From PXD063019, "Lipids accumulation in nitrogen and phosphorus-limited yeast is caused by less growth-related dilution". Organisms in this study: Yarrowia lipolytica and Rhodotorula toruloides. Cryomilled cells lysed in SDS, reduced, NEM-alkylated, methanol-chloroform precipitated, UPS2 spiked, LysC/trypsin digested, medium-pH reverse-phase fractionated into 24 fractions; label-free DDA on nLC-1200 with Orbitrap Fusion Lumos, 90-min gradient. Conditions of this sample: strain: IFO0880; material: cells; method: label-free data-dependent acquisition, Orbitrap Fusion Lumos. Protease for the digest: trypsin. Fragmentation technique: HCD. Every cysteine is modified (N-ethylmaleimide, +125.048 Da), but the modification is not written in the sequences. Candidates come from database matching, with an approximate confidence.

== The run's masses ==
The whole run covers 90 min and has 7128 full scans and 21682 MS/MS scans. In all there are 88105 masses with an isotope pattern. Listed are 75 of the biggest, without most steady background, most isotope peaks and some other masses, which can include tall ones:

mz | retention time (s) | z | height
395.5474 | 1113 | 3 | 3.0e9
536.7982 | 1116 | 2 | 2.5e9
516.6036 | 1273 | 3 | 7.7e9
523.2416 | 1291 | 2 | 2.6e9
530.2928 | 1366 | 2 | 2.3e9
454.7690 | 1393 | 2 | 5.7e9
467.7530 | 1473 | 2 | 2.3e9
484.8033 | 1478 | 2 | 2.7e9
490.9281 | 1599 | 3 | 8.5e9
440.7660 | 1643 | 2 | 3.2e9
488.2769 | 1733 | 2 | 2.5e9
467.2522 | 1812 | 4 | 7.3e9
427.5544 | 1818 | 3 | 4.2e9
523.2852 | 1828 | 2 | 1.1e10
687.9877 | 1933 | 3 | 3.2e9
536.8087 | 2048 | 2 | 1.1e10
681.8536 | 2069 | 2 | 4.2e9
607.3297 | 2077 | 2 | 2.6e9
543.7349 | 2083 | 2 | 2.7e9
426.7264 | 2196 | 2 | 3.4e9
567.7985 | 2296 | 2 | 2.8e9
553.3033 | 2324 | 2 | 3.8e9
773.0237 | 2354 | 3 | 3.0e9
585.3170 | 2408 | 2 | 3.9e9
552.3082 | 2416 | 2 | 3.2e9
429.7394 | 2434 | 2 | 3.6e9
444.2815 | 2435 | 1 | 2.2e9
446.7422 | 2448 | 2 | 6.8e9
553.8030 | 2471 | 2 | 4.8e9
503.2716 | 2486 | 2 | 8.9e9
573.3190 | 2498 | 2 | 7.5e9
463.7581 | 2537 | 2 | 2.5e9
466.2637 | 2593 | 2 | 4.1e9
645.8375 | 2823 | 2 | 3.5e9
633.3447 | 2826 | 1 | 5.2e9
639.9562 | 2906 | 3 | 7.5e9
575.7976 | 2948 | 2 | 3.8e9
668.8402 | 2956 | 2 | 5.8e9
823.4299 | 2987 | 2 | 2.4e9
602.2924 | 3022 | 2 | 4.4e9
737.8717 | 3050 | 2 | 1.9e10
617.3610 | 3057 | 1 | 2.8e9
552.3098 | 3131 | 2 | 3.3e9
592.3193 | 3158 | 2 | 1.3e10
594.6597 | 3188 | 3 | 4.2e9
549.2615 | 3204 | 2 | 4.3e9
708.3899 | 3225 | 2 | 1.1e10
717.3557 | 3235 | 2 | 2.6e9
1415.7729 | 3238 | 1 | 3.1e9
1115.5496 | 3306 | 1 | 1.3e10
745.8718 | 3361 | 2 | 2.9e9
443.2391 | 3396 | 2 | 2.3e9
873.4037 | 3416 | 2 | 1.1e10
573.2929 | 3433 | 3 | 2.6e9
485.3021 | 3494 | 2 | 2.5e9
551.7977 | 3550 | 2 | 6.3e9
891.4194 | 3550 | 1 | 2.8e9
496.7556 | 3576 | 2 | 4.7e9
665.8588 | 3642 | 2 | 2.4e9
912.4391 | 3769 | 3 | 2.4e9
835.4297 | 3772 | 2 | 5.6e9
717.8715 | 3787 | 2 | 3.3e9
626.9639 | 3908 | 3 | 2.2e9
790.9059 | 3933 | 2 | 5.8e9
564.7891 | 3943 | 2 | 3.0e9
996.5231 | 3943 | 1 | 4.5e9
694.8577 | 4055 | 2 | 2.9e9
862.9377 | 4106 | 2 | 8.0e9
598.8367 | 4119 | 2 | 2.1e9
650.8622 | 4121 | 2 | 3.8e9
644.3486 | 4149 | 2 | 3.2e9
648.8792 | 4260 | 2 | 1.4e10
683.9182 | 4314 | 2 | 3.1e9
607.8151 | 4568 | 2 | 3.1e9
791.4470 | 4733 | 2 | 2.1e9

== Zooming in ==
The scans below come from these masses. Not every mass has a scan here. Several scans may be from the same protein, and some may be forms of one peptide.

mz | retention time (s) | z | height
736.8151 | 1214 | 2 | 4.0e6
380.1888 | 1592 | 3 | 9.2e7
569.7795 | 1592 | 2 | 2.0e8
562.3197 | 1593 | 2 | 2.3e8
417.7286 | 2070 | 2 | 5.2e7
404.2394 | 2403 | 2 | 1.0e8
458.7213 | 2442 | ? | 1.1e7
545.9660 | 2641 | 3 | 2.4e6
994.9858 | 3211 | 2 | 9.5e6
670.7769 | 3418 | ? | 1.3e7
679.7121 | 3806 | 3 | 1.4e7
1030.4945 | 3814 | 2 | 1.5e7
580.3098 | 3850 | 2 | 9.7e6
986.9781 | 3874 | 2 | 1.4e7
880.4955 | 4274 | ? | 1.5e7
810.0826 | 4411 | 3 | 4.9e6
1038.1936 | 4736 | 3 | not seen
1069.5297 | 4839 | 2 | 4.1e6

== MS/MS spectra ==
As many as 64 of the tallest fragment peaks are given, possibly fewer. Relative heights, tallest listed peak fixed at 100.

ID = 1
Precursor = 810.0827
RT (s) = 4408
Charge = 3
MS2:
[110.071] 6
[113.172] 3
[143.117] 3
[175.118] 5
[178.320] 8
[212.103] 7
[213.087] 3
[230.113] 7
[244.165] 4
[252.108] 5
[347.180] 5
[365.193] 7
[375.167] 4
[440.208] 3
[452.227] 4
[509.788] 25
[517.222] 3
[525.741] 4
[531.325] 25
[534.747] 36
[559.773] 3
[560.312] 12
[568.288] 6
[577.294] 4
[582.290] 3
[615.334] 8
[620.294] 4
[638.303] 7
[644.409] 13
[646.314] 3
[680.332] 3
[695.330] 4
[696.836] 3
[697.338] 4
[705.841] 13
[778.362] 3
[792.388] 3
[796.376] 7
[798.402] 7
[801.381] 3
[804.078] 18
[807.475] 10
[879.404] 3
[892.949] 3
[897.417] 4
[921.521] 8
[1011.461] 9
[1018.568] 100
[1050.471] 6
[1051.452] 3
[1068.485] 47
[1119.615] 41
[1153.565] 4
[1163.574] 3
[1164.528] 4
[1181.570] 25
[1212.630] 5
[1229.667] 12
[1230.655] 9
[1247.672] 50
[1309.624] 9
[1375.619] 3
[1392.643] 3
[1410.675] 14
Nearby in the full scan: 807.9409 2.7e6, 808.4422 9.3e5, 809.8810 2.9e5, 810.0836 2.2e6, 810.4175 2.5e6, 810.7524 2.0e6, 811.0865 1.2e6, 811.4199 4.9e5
Likeliest peptide: HNISWGTTNGIQTPNYIGSLVR - high
Fragment annotation: H immonium at 110.071 | y_1 at 175.118 | int. PN at 212.103 | int. QT at 230.113 | b_2 at 252.108 | b_3-H2O at 347.180 | b_3 at 365.193 | int. PNY at 375.167 | b_8-H2O^2 at 440.208 | b_4 at 452.227 | y_9^2 at 509.788 | b_10-H2O^2 at 525.741 | y_5 at 531.325 | b_10^2 at 534.747 | y_10^2 at 560.312 | y_11-H2O^2 at 615.334 | b_5-H2O at 620.294 | b_5 at 638.303 | y_6 at 644.409 | b_12-H2O^2 at 646.314 | b_6 at 695.330 | b_13-H2O^2 at 696.836 | b_13-H2O^2 iso1 at 697.338 | b_13^2 at 705.841 | b_7-H2O at 778.362 | b_7 at 796.376 | prec-H2O^3 at 804.078 | y_7 at 807.475 | b_8-H2O at 879.404 | b_8 at 897.417 | y_8 at 921.521 | b_9 at 1011.461 | y_9 at 1018.568 | b_10-H2O at 1050.471 | b_10-NH3 at 1051.452 | b_10 at 1068.485 | y_10 at 1119.615 | b_11 at 1181.570 | y_11-H2O at 1229.667 | y_11-NH3 at 1230.655 | y_11 at 1247.672 | b_12 at 1309.624 | b_13 at 1410.675

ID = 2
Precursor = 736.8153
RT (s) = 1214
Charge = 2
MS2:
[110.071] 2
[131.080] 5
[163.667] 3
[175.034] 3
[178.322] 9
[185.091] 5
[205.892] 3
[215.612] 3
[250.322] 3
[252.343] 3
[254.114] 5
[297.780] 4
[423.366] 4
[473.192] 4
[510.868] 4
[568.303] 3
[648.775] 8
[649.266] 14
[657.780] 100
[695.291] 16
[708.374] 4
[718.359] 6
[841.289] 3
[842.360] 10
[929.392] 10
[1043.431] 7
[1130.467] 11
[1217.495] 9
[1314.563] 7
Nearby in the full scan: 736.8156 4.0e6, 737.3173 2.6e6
Likeliest peptide: SAPSSNSFGSSSSDR - high
Fragment annotation: a_2 at 131.080 | int. PS at 185.091 | y_13-H2O^2 at 648.775 | y_13-NH3^2 at 649.266 | y_13^2 at 657.780 | y_7 at 695.291 | y_8 at 842.360 | y_9 at 929.392 | y_10 at 1043.431 | y_11 at 1130.467 | y_12 at 1217.495 | y_13 at 1314.563

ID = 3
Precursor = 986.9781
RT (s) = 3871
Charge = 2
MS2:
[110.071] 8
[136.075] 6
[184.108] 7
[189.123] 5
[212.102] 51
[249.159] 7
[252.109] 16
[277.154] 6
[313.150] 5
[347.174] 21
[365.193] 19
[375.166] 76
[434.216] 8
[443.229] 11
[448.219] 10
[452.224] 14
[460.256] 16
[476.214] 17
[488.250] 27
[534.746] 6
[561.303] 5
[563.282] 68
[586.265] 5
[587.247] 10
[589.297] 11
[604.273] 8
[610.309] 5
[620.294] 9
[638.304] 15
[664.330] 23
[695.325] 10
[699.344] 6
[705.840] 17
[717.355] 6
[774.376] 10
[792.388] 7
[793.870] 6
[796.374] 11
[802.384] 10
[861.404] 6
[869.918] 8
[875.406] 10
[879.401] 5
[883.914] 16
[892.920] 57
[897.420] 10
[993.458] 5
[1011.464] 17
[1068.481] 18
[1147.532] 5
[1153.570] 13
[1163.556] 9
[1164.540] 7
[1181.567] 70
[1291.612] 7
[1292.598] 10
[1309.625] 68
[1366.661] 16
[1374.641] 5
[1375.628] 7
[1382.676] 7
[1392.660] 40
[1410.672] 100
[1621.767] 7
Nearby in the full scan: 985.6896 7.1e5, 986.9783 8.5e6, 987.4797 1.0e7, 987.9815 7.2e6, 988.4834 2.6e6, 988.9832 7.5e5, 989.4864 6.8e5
Against scan 1, this peptide measures about 455.28 Da lighter. The peaks in common include scan 1's b_8, b_9, b_10, b_10^2, b_11, b_12, b_13 and b_13^2. Shifted by that mass: scan 1's y_6 to 189.123 (y_2 here), y_9 to 563.282 (y_5 here), y_10 to 664.330 (y_6 here), y_11 to 792.388 (y_7 here).
Likeliest peptide: HNISWGTTNGIQTPNYIG - high
Fragment annotation: H immonium at 110.071 | Y immonium at 136.075 | int. PN-CO at 184.108 | y_2 at 189.123 | int. PN at 212.102 | int. YI-CO at 249.159 | b_2 at 252.109 | int. YI at 277.154 | int. TPN at 313.150 | b_3 at 365.193 | int. PNY at 375.166 | b_4-H2O at 434.216 | y_4-H2O at 448.219 | b_4 at 452.224 | int. TPNY at 476.214 | int. PNYI at 488.250 | b_10^2 at 534.746 | y_5 at 563.282 | a_5 at 610.309 | b_5-H2O at 620.294 | b_5 at 638.304 | y_6 at 664.330 | b_6 at 695.325 | b_13^2 at 705.840 | y_7-H2O at 774.376 | y_7 at 792.388 | b_7 at 796.374 | b_15-H2O^2 at 802.384 | b_8-H2O at 879.401 | b_16-H2O^2 at 883.914 | b_16^2 at 892.920 | b_8 at 897.420 | b_9-H2O at 993.458 | b_9 at 1011.464 | b_10 at 1068.481 | a_11 at 1153.570 | b_11-H2O at 1163.556 | b_11-NH3 at 1164.540 | b_11 at 1181.567 | b_12-H2O at 1291.612 | b_12-NH3 at 1292.598 | b_12 at 1309.625 | a_13 at 1382.676 | b_13-H2O at 1392.660 | b_13 at 1410.672 | b_15 at 1621.767

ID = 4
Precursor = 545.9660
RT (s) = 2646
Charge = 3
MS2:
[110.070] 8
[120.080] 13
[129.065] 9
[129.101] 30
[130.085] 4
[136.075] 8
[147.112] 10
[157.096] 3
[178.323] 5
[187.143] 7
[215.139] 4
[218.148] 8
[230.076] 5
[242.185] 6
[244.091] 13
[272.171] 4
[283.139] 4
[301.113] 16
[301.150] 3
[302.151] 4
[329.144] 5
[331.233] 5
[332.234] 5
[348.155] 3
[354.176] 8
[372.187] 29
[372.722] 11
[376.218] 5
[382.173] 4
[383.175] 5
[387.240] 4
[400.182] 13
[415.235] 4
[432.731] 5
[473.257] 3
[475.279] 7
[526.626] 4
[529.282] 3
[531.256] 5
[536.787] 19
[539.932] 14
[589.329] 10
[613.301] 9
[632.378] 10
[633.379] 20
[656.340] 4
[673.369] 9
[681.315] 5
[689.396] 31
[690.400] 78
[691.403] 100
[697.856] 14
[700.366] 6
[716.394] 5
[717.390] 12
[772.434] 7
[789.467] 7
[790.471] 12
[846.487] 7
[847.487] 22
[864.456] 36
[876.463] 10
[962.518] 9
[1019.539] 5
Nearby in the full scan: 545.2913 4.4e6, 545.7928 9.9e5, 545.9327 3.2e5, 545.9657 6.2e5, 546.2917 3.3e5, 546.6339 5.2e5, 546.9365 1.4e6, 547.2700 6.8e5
Likeliest peptide: LKPGNYVFQNVQTK - high
Fragment annotation: F immonium at 120.080 | y_1-H2O at 129.101 | y_1-NH3 at 130.085 | Y immonium at 136.075 | y_1 at 147.112 | b_2 at 242.185 | y_3 at 376.218 | y_7^2 at 432.731 | y_8-H2O^2 at 473.257 | int. PGNYV at 531.256 | y_5 at 589.329 | b_6-NH3 at 656.340 | b_6 at 673.369 | y_12^2 at 697.856 | y_6-NH3 at 700.366 | y_6 at 717.390 | b_7 at 772.434 | y_7 at 864.456
Likely also present: AGDGVGPGFIAK, charge 2, m/z 544.79; its peaks: b_2 at 129.065 | y_2 at 218.148 | b_3 at 244.091 | b_4 at 301.113 | y_3 at 331.233 | b_5 at 400.182 | y_6 at 632.378 | y_7 at 689.396

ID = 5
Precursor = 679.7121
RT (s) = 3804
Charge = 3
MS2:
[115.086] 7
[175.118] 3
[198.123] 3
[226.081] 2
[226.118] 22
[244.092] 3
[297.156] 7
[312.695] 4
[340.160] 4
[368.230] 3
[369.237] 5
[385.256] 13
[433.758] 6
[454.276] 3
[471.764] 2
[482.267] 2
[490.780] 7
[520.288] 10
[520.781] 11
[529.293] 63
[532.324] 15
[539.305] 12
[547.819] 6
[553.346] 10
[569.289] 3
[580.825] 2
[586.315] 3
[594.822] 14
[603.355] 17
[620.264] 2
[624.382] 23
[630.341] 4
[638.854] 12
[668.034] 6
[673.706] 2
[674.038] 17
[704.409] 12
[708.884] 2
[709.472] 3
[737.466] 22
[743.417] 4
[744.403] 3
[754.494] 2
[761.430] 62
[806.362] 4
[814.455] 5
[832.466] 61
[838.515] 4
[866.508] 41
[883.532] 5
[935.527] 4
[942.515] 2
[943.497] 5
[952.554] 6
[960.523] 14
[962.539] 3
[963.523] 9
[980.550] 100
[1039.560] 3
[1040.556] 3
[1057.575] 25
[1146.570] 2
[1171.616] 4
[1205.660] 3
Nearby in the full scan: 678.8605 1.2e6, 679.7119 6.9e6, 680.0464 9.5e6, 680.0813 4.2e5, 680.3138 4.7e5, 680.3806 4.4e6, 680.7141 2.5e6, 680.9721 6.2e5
Likeliest peptide: RPTVVALENPQAGTAFPLR - high
Fragment annotation: y_1 at 175.118 | int. PQ-CO at 198.123 | int. EN-H2O at 226.081 | int. PQ at 226.118 | int. EN at 244.092 | int. PQA at 297.156 | b_6^2 at 312.695 | int. NPQ at 340.160 | y_3-NH3 at 368.230 | b_7^2 at 369.237 | y_3 at 385.256 | b_8^2 at 433.758 | b_4 at 454.276 | y_9-H2O^2 at 471.764 | b_9-NH3^2 at 482.267 | b_9^2 at 490.780 | y_10-H2O^2 at 520.288 | y_10-NH3^2 at 520.781 | y_10^2 at 529.293 | y_4 at 532.324 | b_10^2 at 539.305 | b_5 at 553.346 | y_11^2 at 586.315 | b_11-NH3^2 at 594.822 | y_5 at 603.355 | b_6 at 624.382 | b_12-NH3^2 at 630.341 | b_12^2 at 638.854 | prec-H2O^3 at 673.706 | prec-NH3^3 at 674.038 | y_6 at 704.409 | b_14-H2O^2 at 708.884 | a_7 at 709.472 | b_7 at 737.466 | y_7-H2O at 743.417 | y_7-NH3 at 744.403 | y_7 at 761.430 | y_8-H2O at 814.455 | y_8 at 832.466 | a_8 at 838.515 | b_8 at 866.508 | y_9-H2O at 942.515 | y_9-NH3 at 943.497 | a_9 at 952.554 | y_9 at 960.523 | b_9-H2O at 962.539 | b_9-NH3 at 963.523 | b_9 at 980.550 | y_10-H2O at 1039.560 | y_10-NH3 at 1040.556 | y_10 at 1057.575 | y_11 at 1171.616 | b_11 at 1205.660

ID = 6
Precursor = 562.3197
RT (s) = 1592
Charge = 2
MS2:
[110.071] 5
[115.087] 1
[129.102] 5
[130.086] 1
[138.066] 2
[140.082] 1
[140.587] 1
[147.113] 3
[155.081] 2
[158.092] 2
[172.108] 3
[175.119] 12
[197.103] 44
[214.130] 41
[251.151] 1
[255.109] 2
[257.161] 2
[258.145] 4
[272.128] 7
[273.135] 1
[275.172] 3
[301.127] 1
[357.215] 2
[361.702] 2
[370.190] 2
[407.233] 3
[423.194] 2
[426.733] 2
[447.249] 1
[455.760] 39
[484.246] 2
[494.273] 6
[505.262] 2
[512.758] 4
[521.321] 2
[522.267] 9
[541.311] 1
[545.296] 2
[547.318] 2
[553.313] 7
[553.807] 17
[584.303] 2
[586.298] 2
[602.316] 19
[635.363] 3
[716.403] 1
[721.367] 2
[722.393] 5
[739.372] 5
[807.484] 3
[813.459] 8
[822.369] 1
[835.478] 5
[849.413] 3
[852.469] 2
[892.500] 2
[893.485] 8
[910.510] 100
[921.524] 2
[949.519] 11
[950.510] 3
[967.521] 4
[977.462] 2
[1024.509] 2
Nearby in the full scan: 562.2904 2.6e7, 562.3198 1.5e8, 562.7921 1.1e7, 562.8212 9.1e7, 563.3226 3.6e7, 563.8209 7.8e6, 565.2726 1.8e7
Likeliest peptide: GRPPINSLNR - high
Fragment annotation: y_1-NH3 at 158.092 | y_1 at 175.119 | b_2-NH3 at 197.103 | b_2 at 214.130 | b_7^2 at 361.702 | y_7^2 at 407.233 | y_8-NH3^2 at 447.249 | y_8^2 at 455.760 | b_5 at 521.321 | prec-H2O^2 at 553.313 | prec-NH3^2 at 553.807 | y_5-NH3 at 586.298 | b_6 at 635.363 | y_6 at 716.403 | b_7 at 722.393 | a_8 at 807.484 | y_7 at 813.459 | b_8 at 835.478 | y_8-H2O at 892.500 | y_8-NH3 at 893.485 | y_8 at 910.510 | a_9 at 921.524 | b_9 at 949.519

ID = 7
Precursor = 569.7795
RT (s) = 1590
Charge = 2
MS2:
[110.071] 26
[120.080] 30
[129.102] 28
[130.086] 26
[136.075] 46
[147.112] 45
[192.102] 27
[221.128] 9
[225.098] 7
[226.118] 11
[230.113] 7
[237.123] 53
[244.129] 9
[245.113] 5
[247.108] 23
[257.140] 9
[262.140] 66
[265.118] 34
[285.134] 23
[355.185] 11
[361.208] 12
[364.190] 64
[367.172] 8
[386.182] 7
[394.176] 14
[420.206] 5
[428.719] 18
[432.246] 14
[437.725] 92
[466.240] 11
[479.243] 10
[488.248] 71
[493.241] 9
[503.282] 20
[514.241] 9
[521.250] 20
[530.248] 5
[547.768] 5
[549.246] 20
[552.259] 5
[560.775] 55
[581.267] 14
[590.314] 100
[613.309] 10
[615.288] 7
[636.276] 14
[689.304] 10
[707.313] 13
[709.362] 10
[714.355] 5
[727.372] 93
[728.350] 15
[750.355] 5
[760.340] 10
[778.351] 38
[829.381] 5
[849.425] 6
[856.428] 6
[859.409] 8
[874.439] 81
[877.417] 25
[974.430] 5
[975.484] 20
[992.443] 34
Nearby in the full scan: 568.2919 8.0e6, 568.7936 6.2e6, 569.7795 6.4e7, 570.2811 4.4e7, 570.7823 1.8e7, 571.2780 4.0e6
Likeliest peptide: YTFHSAAVDK - high
Fragment annotation: H immonium at 110.071 | F immonium at 120.080 | y_1-H2O at 129.102 | y_1-NH3 at 130.086 | Y immonium at 136.075 | y_1 at 147.112 | int. HS at 225.098 | int. SAA at 230.113 | a_2 at 237.123 | y_2-H2O at 244.129 | y_2-NH3 at 245.113 | b_2-H2O at 247.108 | int. FH-CO at 257.140 | y_2 at 262.140 | b_2 at 265.118 | int. FH at 285.134 | y_7-H2O^2 at 355.185 | y_3 at 361.208 | y_7^2 at 364.190 | int. HSAA at 367.172 | int. TFH at 386.182 | b_3-H2O at 394.176 | y_8-H2O^2 at 428.719 | y_4 at 432.246 | y_8^2 at 437.725 | y_9-H2O^2 at 479.243 | y_9^2 at 488.248 | y_5 at 503.282 | a_4 at 521.250 | b_4 at 549.246 | prec-H2O^2 at 560.775 | y_6 at 590.314 | b_5 at 636.276 | b_6-H2O at 689.304 | b_6 at 707.313 | y_7-H2O at 709.362 | y_7 at 727.372 | a_7 at 750.355 | b_7-H2O at 760.340 | b_7 at 778.351 | a_8 at 849.425 | y_8-H2O at 856.428 | b_8-H2O at 859.409 | y_8 at 874.439 | b_8 at 877.417 | b_9-H2O at 974.430 | y_9 at 975.484 | b_9 at 992.443

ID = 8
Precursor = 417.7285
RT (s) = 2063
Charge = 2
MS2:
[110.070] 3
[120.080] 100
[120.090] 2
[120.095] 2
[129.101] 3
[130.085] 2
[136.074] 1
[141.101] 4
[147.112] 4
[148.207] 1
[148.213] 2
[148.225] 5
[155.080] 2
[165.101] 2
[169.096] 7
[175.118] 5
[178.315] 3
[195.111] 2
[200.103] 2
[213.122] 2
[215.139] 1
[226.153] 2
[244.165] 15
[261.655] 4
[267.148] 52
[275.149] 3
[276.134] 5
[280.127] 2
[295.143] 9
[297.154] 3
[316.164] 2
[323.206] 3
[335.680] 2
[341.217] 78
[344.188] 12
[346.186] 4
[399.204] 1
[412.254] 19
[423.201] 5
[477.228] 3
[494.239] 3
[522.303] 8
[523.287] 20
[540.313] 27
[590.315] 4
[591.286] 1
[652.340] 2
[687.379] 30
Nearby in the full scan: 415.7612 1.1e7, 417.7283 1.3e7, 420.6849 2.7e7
Likeliest peptide: FFQAPPK - high
Fragment annotation: F immonium at 120.080 | y_1-H2O at 129.101 | y_1-NH3 at 130.085 | int. AP-CO at 141.101 | y_1 at 147.112 | int. AP at 169.096 | int. PP at 195.111 | int. QA at 200.103 | y_2-H2O at 226.153 | y_2 at 244.165 | a_2 at 267.148 | int. FQ at 276.134 | b_2 at 295.143 | int. QAP at 297.154 | y_3-H2O at 323.206 | y_6-NH3^2 at 335.680 | y_3 at 341.217 | y_4 at 412.254 | b_3 at 423.201 | b_4 at 494.239 | y_5-NH3 at 523.287 | y_5 at 540.313 | b_5 at 591.286 | y_6 at 687.379

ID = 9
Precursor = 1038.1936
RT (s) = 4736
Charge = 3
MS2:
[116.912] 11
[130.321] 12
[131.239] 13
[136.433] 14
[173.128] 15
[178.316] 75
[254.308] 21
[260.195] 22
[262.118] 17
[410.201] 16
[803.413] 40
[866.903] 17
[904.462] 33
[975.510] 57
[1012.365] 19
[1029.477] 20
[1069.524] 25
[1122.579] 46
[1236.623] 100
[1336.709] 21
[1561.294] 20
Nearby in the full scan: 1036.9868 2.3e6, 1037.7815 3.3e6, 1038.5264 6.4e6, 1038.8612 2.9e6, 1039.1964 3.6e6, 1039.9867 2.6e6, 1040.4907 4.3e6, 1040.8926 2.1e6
Likeliest peptide: IGGVAWHPEATLSQSATAVNFATSGADNVIK - low
Fragment annotation: y_2 at 260.195 | int. NF at 262.118 | y_8 at 803.413 | y_9 at 904.462 | y_10 at 975.510 | b_21^2 at 1069.524 | y_11 at 1122.579 | y_12 at 1236.623

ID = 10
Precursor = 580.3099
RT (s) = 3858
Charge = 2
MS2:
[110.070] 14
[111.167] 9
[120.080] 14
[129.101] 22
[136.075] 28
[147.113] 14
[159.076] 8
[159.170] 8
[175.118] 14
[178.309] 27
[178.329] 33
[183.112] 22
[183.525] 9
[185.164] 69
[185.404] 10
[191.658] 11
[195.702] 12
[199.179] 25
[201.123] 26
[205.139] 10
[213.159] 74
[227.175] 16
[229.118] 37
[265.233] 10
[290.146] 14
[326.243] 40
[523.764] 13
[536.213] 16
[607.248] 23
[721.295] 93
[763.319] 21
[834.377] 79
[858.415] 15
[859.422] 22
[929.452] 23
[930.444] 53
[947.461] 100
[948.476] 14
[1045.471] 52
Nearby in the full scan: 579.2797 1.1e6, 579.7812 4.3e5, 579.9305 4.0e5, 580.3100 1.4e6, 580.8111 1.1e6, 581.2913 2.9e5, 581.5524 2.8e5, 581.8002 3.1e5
Likeliest peptide: VLLLNAMDDR - high
Fragment annotation: y_1 at 175.118 | a_2 at 185.164 | int. LL-CO at 199.179 | b_2 at 213.159 | int. LL at 227.175 | y_2 at 290.146 | b_3 at 326.243 | y_4 at 536.213 | y_5 at 607.248 | y_6 at 721.295 | y_7 at 834.377 | y_8-H2O at 929.452 | y_8-NH3 at 930.444 | y_8 at 947.461

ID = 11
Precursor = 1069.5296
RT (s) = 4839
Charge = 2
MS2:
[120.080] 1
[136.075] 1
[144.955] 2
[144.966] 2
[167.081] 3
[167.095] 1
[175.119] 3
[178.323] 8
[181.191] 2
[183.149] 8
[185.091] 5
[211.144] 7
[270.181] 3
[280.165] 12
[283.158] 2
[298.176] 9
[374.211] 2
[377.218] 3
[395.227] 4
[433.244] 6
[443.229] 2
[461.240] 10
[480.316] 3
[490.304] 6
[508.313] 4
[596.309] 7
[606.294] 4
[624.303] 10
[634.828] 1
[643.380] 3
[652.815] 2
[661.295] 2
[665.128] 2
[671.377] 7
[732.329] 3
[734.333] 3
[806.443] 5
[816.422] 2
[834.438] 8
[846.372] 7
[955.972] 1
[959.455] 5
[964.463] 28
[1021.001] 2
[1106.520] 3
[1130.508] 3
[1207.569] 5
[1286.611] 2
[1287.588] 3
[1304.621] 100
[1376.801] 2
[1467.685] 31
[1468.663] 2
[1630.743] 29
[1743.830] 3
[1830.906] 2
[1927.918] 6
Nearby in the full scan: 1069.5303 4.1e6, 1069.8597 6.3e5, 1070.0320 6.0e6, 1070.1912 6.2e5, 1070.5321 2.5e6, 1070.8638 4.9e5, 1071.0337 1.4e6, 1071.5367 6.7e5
Likeliest peptide: PLPSIYYPTFINANQEDR - high
Fragment annotation: F immonium at 120.080 | Y immonium at 136.075 | int. PS-H2O at 167.081 | y_1 at 175.119 | a_2 at 183.149 | int. PS at 185.091 | b_2 at 211.144 | int. LPS-H2O at 280.165 | int. LPS at 298.176 | b_4-H2O at 377.218 | b_4 at 395.227 | int. PSIY at 461.240 | a_5 at 480.316 | b_5-H2O at 490.304 | b_5 at 508.313 | int. PSIYY at 624.303 | a_6 at 643.380 | y_11^2 at 652.815 | y_5 at 661.295 | b_6 at 671.377 | y_6 at 732.329 | a_7 at 806.443 | b_7-H2O at 816.422 | b_7 at 834.438 | y_7 at 846.372 | y_8 at 959.455 | y_16^2 at 964.463 | y_17^2 at 1021.001 | y_9 at 1106.520 | y_10 at 1207.569 | y_11-H2O at 1286.611 | y_11-NH3 at 1287.588 | y_11 at 1304.621 | y_12 at 1467.685 | y_13 at 1630.743 | y_14 at 1743.830 | b_16-H2O at 1830.906 | y_16 at 1927.918

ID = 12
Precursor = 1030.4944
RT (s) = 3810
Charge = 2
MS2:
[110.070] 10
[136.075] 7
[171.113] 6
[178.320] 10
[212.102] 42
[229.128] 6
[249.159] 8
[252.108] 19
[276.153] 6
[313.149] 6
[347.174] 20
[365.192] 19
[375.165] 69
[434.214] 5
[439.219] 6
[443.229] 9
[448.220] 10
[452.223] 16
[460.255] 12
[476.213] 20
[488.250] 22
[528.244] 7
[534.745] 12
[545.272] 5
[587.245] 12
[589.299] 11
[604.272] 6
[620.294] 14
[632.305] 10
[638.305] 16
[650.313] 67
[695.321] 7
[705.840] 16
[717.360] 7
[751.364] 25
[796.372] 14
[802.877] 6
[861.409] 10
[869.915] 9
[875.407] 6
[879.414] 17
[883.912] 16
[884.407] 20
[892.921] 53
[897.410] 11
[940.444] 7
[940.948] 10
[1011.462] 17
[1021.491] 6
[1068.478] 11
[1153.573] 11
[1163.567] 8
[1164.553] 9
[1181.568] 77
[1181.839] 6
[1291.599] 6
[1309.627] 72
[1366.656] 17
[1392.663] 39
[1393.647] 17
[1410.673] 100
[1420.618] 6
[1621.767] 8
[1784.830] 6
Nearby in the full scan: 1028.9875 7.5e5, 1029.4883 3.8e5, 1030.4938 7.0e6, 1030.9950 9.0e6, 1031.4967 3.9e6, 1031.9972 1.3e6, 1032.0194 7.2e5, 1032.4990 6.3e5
Compared with scan 3, this peptide measures about 87.03 Da heavier. Shared peaks include scan 3's b_10, b_10^2, b_11, b_12, b_13, b_13^2, b_15 and b_16^2. Moved by the same mass: scan 3's y_2 to 276.153 (y_3 here), y_5 to 650.313 (y_6 here), y_6 to 751.364 (y_7 here), y_7 to 879.414 (y_8 here).
Likeliest peptide: HNISWGTTNGIQTPNYIGS - high
Fragment annotation: H immonium at 110.070 | Y immonium at 136.075 | int. GI at 171.113 | int. PN at 212.102 | b_2 at 252.108 | y_3 at 276.153 | int. TPN at 313.149 | b_3 at 365.192 | int. PNY at 375.165 | b_4-H2O at 434.214 | y_4 at 439.219 | int. NYIG at 448.220 | b_4 at 452.223 | int. TPNY at 476.213 | int. PNYI at 488.250 | b_10^2 at 534.745 | int. PNYIG at 545.272 | b_5-H2O at 620.294 | y_6-H2O at 632.305 | b_5 at 638.305 | y_6 at 650.313 | b_6 at 695.321 | b_13^2 at 705.840 | y_7 at 751.364 | b_7 at 796.372 | b_15-NH3^2 at 802.877 | y_8-H2O at 861.409 | y_8 at 879.414 | b_16-H2O^2 at 883.912 | b_16-NH3^2 at 884.407 | b_16^2 at 892.921 | b_17-NH3^2 at 940.948 | b_9 at 1011.462 | prec-H2O^2 at 1021.491 | b_10 at 1068.478 | a_11 at 1153.573 | y_11 at 1163.567 | b_11 at 1181.568 | b_12 at 1309.627 | b_13-H2O at 1392.663 | b_13-NH3 at 1393.647 | b_13 at 1410.673 | b_15 at 1621.767 | b_16 at 1784.830

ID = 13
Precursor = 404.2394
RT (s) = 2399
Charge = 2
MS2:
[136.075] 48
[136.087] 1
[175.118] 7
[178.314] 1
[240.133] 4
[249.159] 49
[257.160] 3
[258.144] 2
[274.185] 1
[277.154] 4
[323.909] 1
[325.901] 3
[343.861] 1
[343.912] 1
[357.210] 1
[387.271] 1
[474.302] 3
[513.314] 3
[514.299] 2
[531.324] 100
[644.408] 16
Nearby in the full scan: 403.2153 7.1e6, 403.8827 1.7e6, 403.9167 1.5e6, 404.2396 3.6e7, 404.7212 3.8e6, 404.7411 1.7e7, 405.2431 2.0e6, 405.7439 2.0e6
Relative to scan 1, this peptide measures about 1620.76 Da lighter. Recurring here: that scan's y_1, y_5 and y_6.
Likeliest peptide: YIGSLVR - high
Fragment annotation: Y immonium at 136.075 | y_1 at 175.118 | int. IGS-H2O at 240.133 | a_2 at 249.159 | y_2-NH3 at 257.160 | int. IGS at 258.144 | y_2 at 274.185 | b_2 at 277.154 | int. GSLV at 357.210 | y_3 at 387.271 | y_4 at 474.302 | y_5-H2O at 513.314 | y_5-NH3 at 514.299 | y_5 at 531.324 | y_6 at 644.408

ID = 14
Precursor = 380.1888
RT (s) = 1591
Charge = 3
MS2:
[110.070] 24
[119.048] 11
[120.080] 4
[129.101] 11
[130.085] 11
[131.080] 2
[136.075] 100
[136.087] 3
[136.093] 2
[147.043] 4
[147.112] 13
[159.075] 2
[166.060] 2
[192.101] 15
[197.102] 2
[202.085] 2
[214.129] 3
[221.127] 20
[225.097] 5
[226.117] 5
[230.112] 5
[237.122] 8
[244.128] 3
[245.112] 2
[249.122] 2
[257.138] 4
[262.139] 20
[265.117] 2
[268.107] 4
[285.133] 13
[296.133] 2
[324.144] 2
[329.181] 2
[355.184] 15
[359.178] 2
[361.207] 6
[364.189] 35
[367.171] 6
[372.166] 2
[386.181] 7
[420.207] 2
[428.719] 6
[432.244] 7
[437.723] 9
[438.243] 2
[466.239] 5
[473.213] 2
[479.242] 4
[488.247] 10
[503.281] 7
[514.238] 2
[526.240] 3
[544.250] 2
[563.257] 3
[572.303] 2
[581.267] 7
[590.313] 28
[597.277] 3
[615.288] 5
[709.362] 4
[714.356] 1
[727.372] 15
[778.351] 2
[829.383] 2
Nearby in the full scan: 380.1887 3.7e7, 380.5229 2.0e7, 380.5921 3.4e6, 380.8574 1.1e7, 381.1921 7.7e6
Same neutral mass as scan 7, at another charge and at about the same time. The peaks in common include that scan's y_3, y_4, y_5, y_6, y_7, y_7^2, y_8^2 and y_9^2.
Likeliest peptide: YTFHSAAVDK - high
Fragment annotation: H immonium at 110.070 | F immonium at 120.080 | y_1-H2O at 129.101 | y_1-NH3 at 130.085 | int. SA-CO at 131.080 | Y immonium at 136.075 | y_1 at 147.112 | int. SA at 159.075 | int. HS-CO at 197.102 | int. TF-CO at 221.127 | int. HS at 225.097 | int. SAA at 230.112 | a_2 at 237.122 | y_2-H2O at 244.128 | y_2-NH3 at 245.112 | int. TF at 249.122 | int. FH-CO at 257.138 | y_2 at 262.139 | b_2 at 265.117 | int. FH at 285.133 | int. HSA at 296.133 | int. SAAV at 329.181 | y_7-H2O^2 at 355.184 | y_3 at 361.207 | y_7^2 at 364.189 | int. HSAA at 367.171 | int. FHS at 372.166 | int. TFH at 386.181 | y_8-H2O^2 at 428.719 | y_4 at 432.244 | y_8^2 at 437.723 | int. TFHS at 473.213 | y_9-H2O^2 at 479.242 | y_9^2 at 488.247 | y_5 at 503.281 | y_6-H2O at 572.303 | y_6 at 590.313 | y_7-H2O at 709.362 | y_7 at 727.372 | b_7 at 778.351

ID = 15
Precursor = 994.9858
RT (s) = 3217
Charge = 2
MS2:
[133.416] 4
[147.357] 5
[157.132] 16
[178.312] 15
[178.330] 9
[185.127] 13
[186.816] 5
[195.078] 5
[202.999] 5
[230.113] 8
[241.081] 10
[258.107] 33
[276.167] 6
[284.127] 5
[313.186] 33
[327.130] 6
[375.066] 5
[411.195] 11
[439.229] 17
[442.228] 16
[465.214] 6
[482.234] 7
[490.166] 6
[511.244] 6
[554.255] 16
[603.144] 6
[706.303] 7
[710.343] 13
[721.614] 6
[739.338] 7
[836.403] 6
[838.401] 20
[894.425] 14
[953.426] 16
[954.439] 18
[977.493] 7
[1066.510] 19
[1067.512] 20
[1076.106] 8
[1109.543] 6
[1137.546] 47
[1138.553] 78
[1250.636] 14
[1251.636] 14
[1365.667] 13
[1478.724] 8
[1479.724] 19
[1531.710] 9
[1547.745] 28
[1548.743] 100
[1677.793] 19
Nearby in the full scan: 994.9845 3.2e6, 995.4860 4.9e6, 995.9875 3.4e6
Likeliest peptide: unassigned

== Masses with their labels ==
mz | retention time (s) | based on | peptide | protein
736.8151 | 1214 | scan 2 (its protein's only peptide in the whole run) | SAPSSNSFGSSSSDR | BY PROTMAP: gi|472585934|gb|EMS23476.1| CigA protein [Rhodosporidium toruloides NP11] gi|647395668|emb|CDR37273.1| RHTO0S02e12838g1_1 [Rhodosporidium toruloides] (A0A0K3CDQ0) (rests on one peptide)
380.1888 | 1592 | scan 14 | YTFHSAAVDK | Inositol-3-phosphate synthase (A0A0K3CS79)
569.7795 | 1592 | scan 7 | YTFHSAAVDK | Inositol-3-phosphate synthase (A0A0K3CS79)
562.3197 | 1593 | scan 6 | GRPPINSLNR | Inositol-3-phosphate synthase (A0A0K3CS79)
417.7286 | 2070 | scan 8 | FFQAPPK | U4/U6 snRNP-specific spliceosomal protein (A0A2S9ZX13)
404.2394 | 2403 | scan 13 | YIGSLVR | Inositol-3-phosphate synthase (A0A0K3CS79)
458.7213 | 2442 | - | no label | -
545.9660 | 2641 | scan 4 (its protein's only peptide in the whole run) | LKPGNYVFQNVQTK | Uncharacterized protein (A0A2S9ZX59) (rests on one peptide)
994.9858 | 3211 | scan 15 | no label | -
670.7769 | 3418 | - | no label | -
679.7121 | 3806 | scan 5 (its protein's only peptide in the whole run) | RPTVVALENPQAGTAFPLR | BY PROTMAP: gi|472585758|gb|EMS23309.1| Ras-like guanine nucleotide exchange factor [Rhodosporidium toruloides NP11] gi|647400555|emb|CDR46122.1| RHTO0S12e00694g1_1 [Rhodosporidium toruloides] (A0A0K3CQ78) (rests on one peptide)
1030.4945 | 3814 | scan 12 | HNISWGTTNGIQTPNYIGS | Inositol-3-phosphate synthase (A0A0K3CS79)
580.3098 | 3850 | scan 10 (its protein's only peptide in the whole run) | VLLLNAMDDR | LPPG:FO 2-phospho-L-lactate transferase CofD/UPF0052 (A0A2T0A8G9) (rests on one peptide)
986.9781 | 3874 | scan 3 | HNISWGTTNGIQTPNYIG | Inositol-3-phosphate synthase (A0A0K3CS79)
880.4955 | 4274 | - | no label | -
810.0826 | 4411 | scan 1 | HNISWGTTNGIQTPNYIGSLVR | Inositol-3-phosphate synthase (A0A0K3CS79)
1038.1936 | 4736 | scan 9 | IGGVAWHPEATLSQSATAVNFATSGADNVIK (uncertain) | U4/U6 snRNP-specific spliceosomal protein (A0A2S9ZX13), if the peptide is right
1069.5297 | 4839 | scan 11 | PLPSIYYPTFINANQEDR | Inositol-3-phosphate synthase (A0A0K3CS79)

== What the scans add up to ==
- Scans 1, 3, 6, 7, 11, 12, 13 and 14: 7 peptides of Inositol-3-phosphate synthase (FGENESH: predicted gene_12.62, A0A0K3CS79). These scans cover residues 77-86, 140-161, 231-248 and 548-557 of its 588 residues.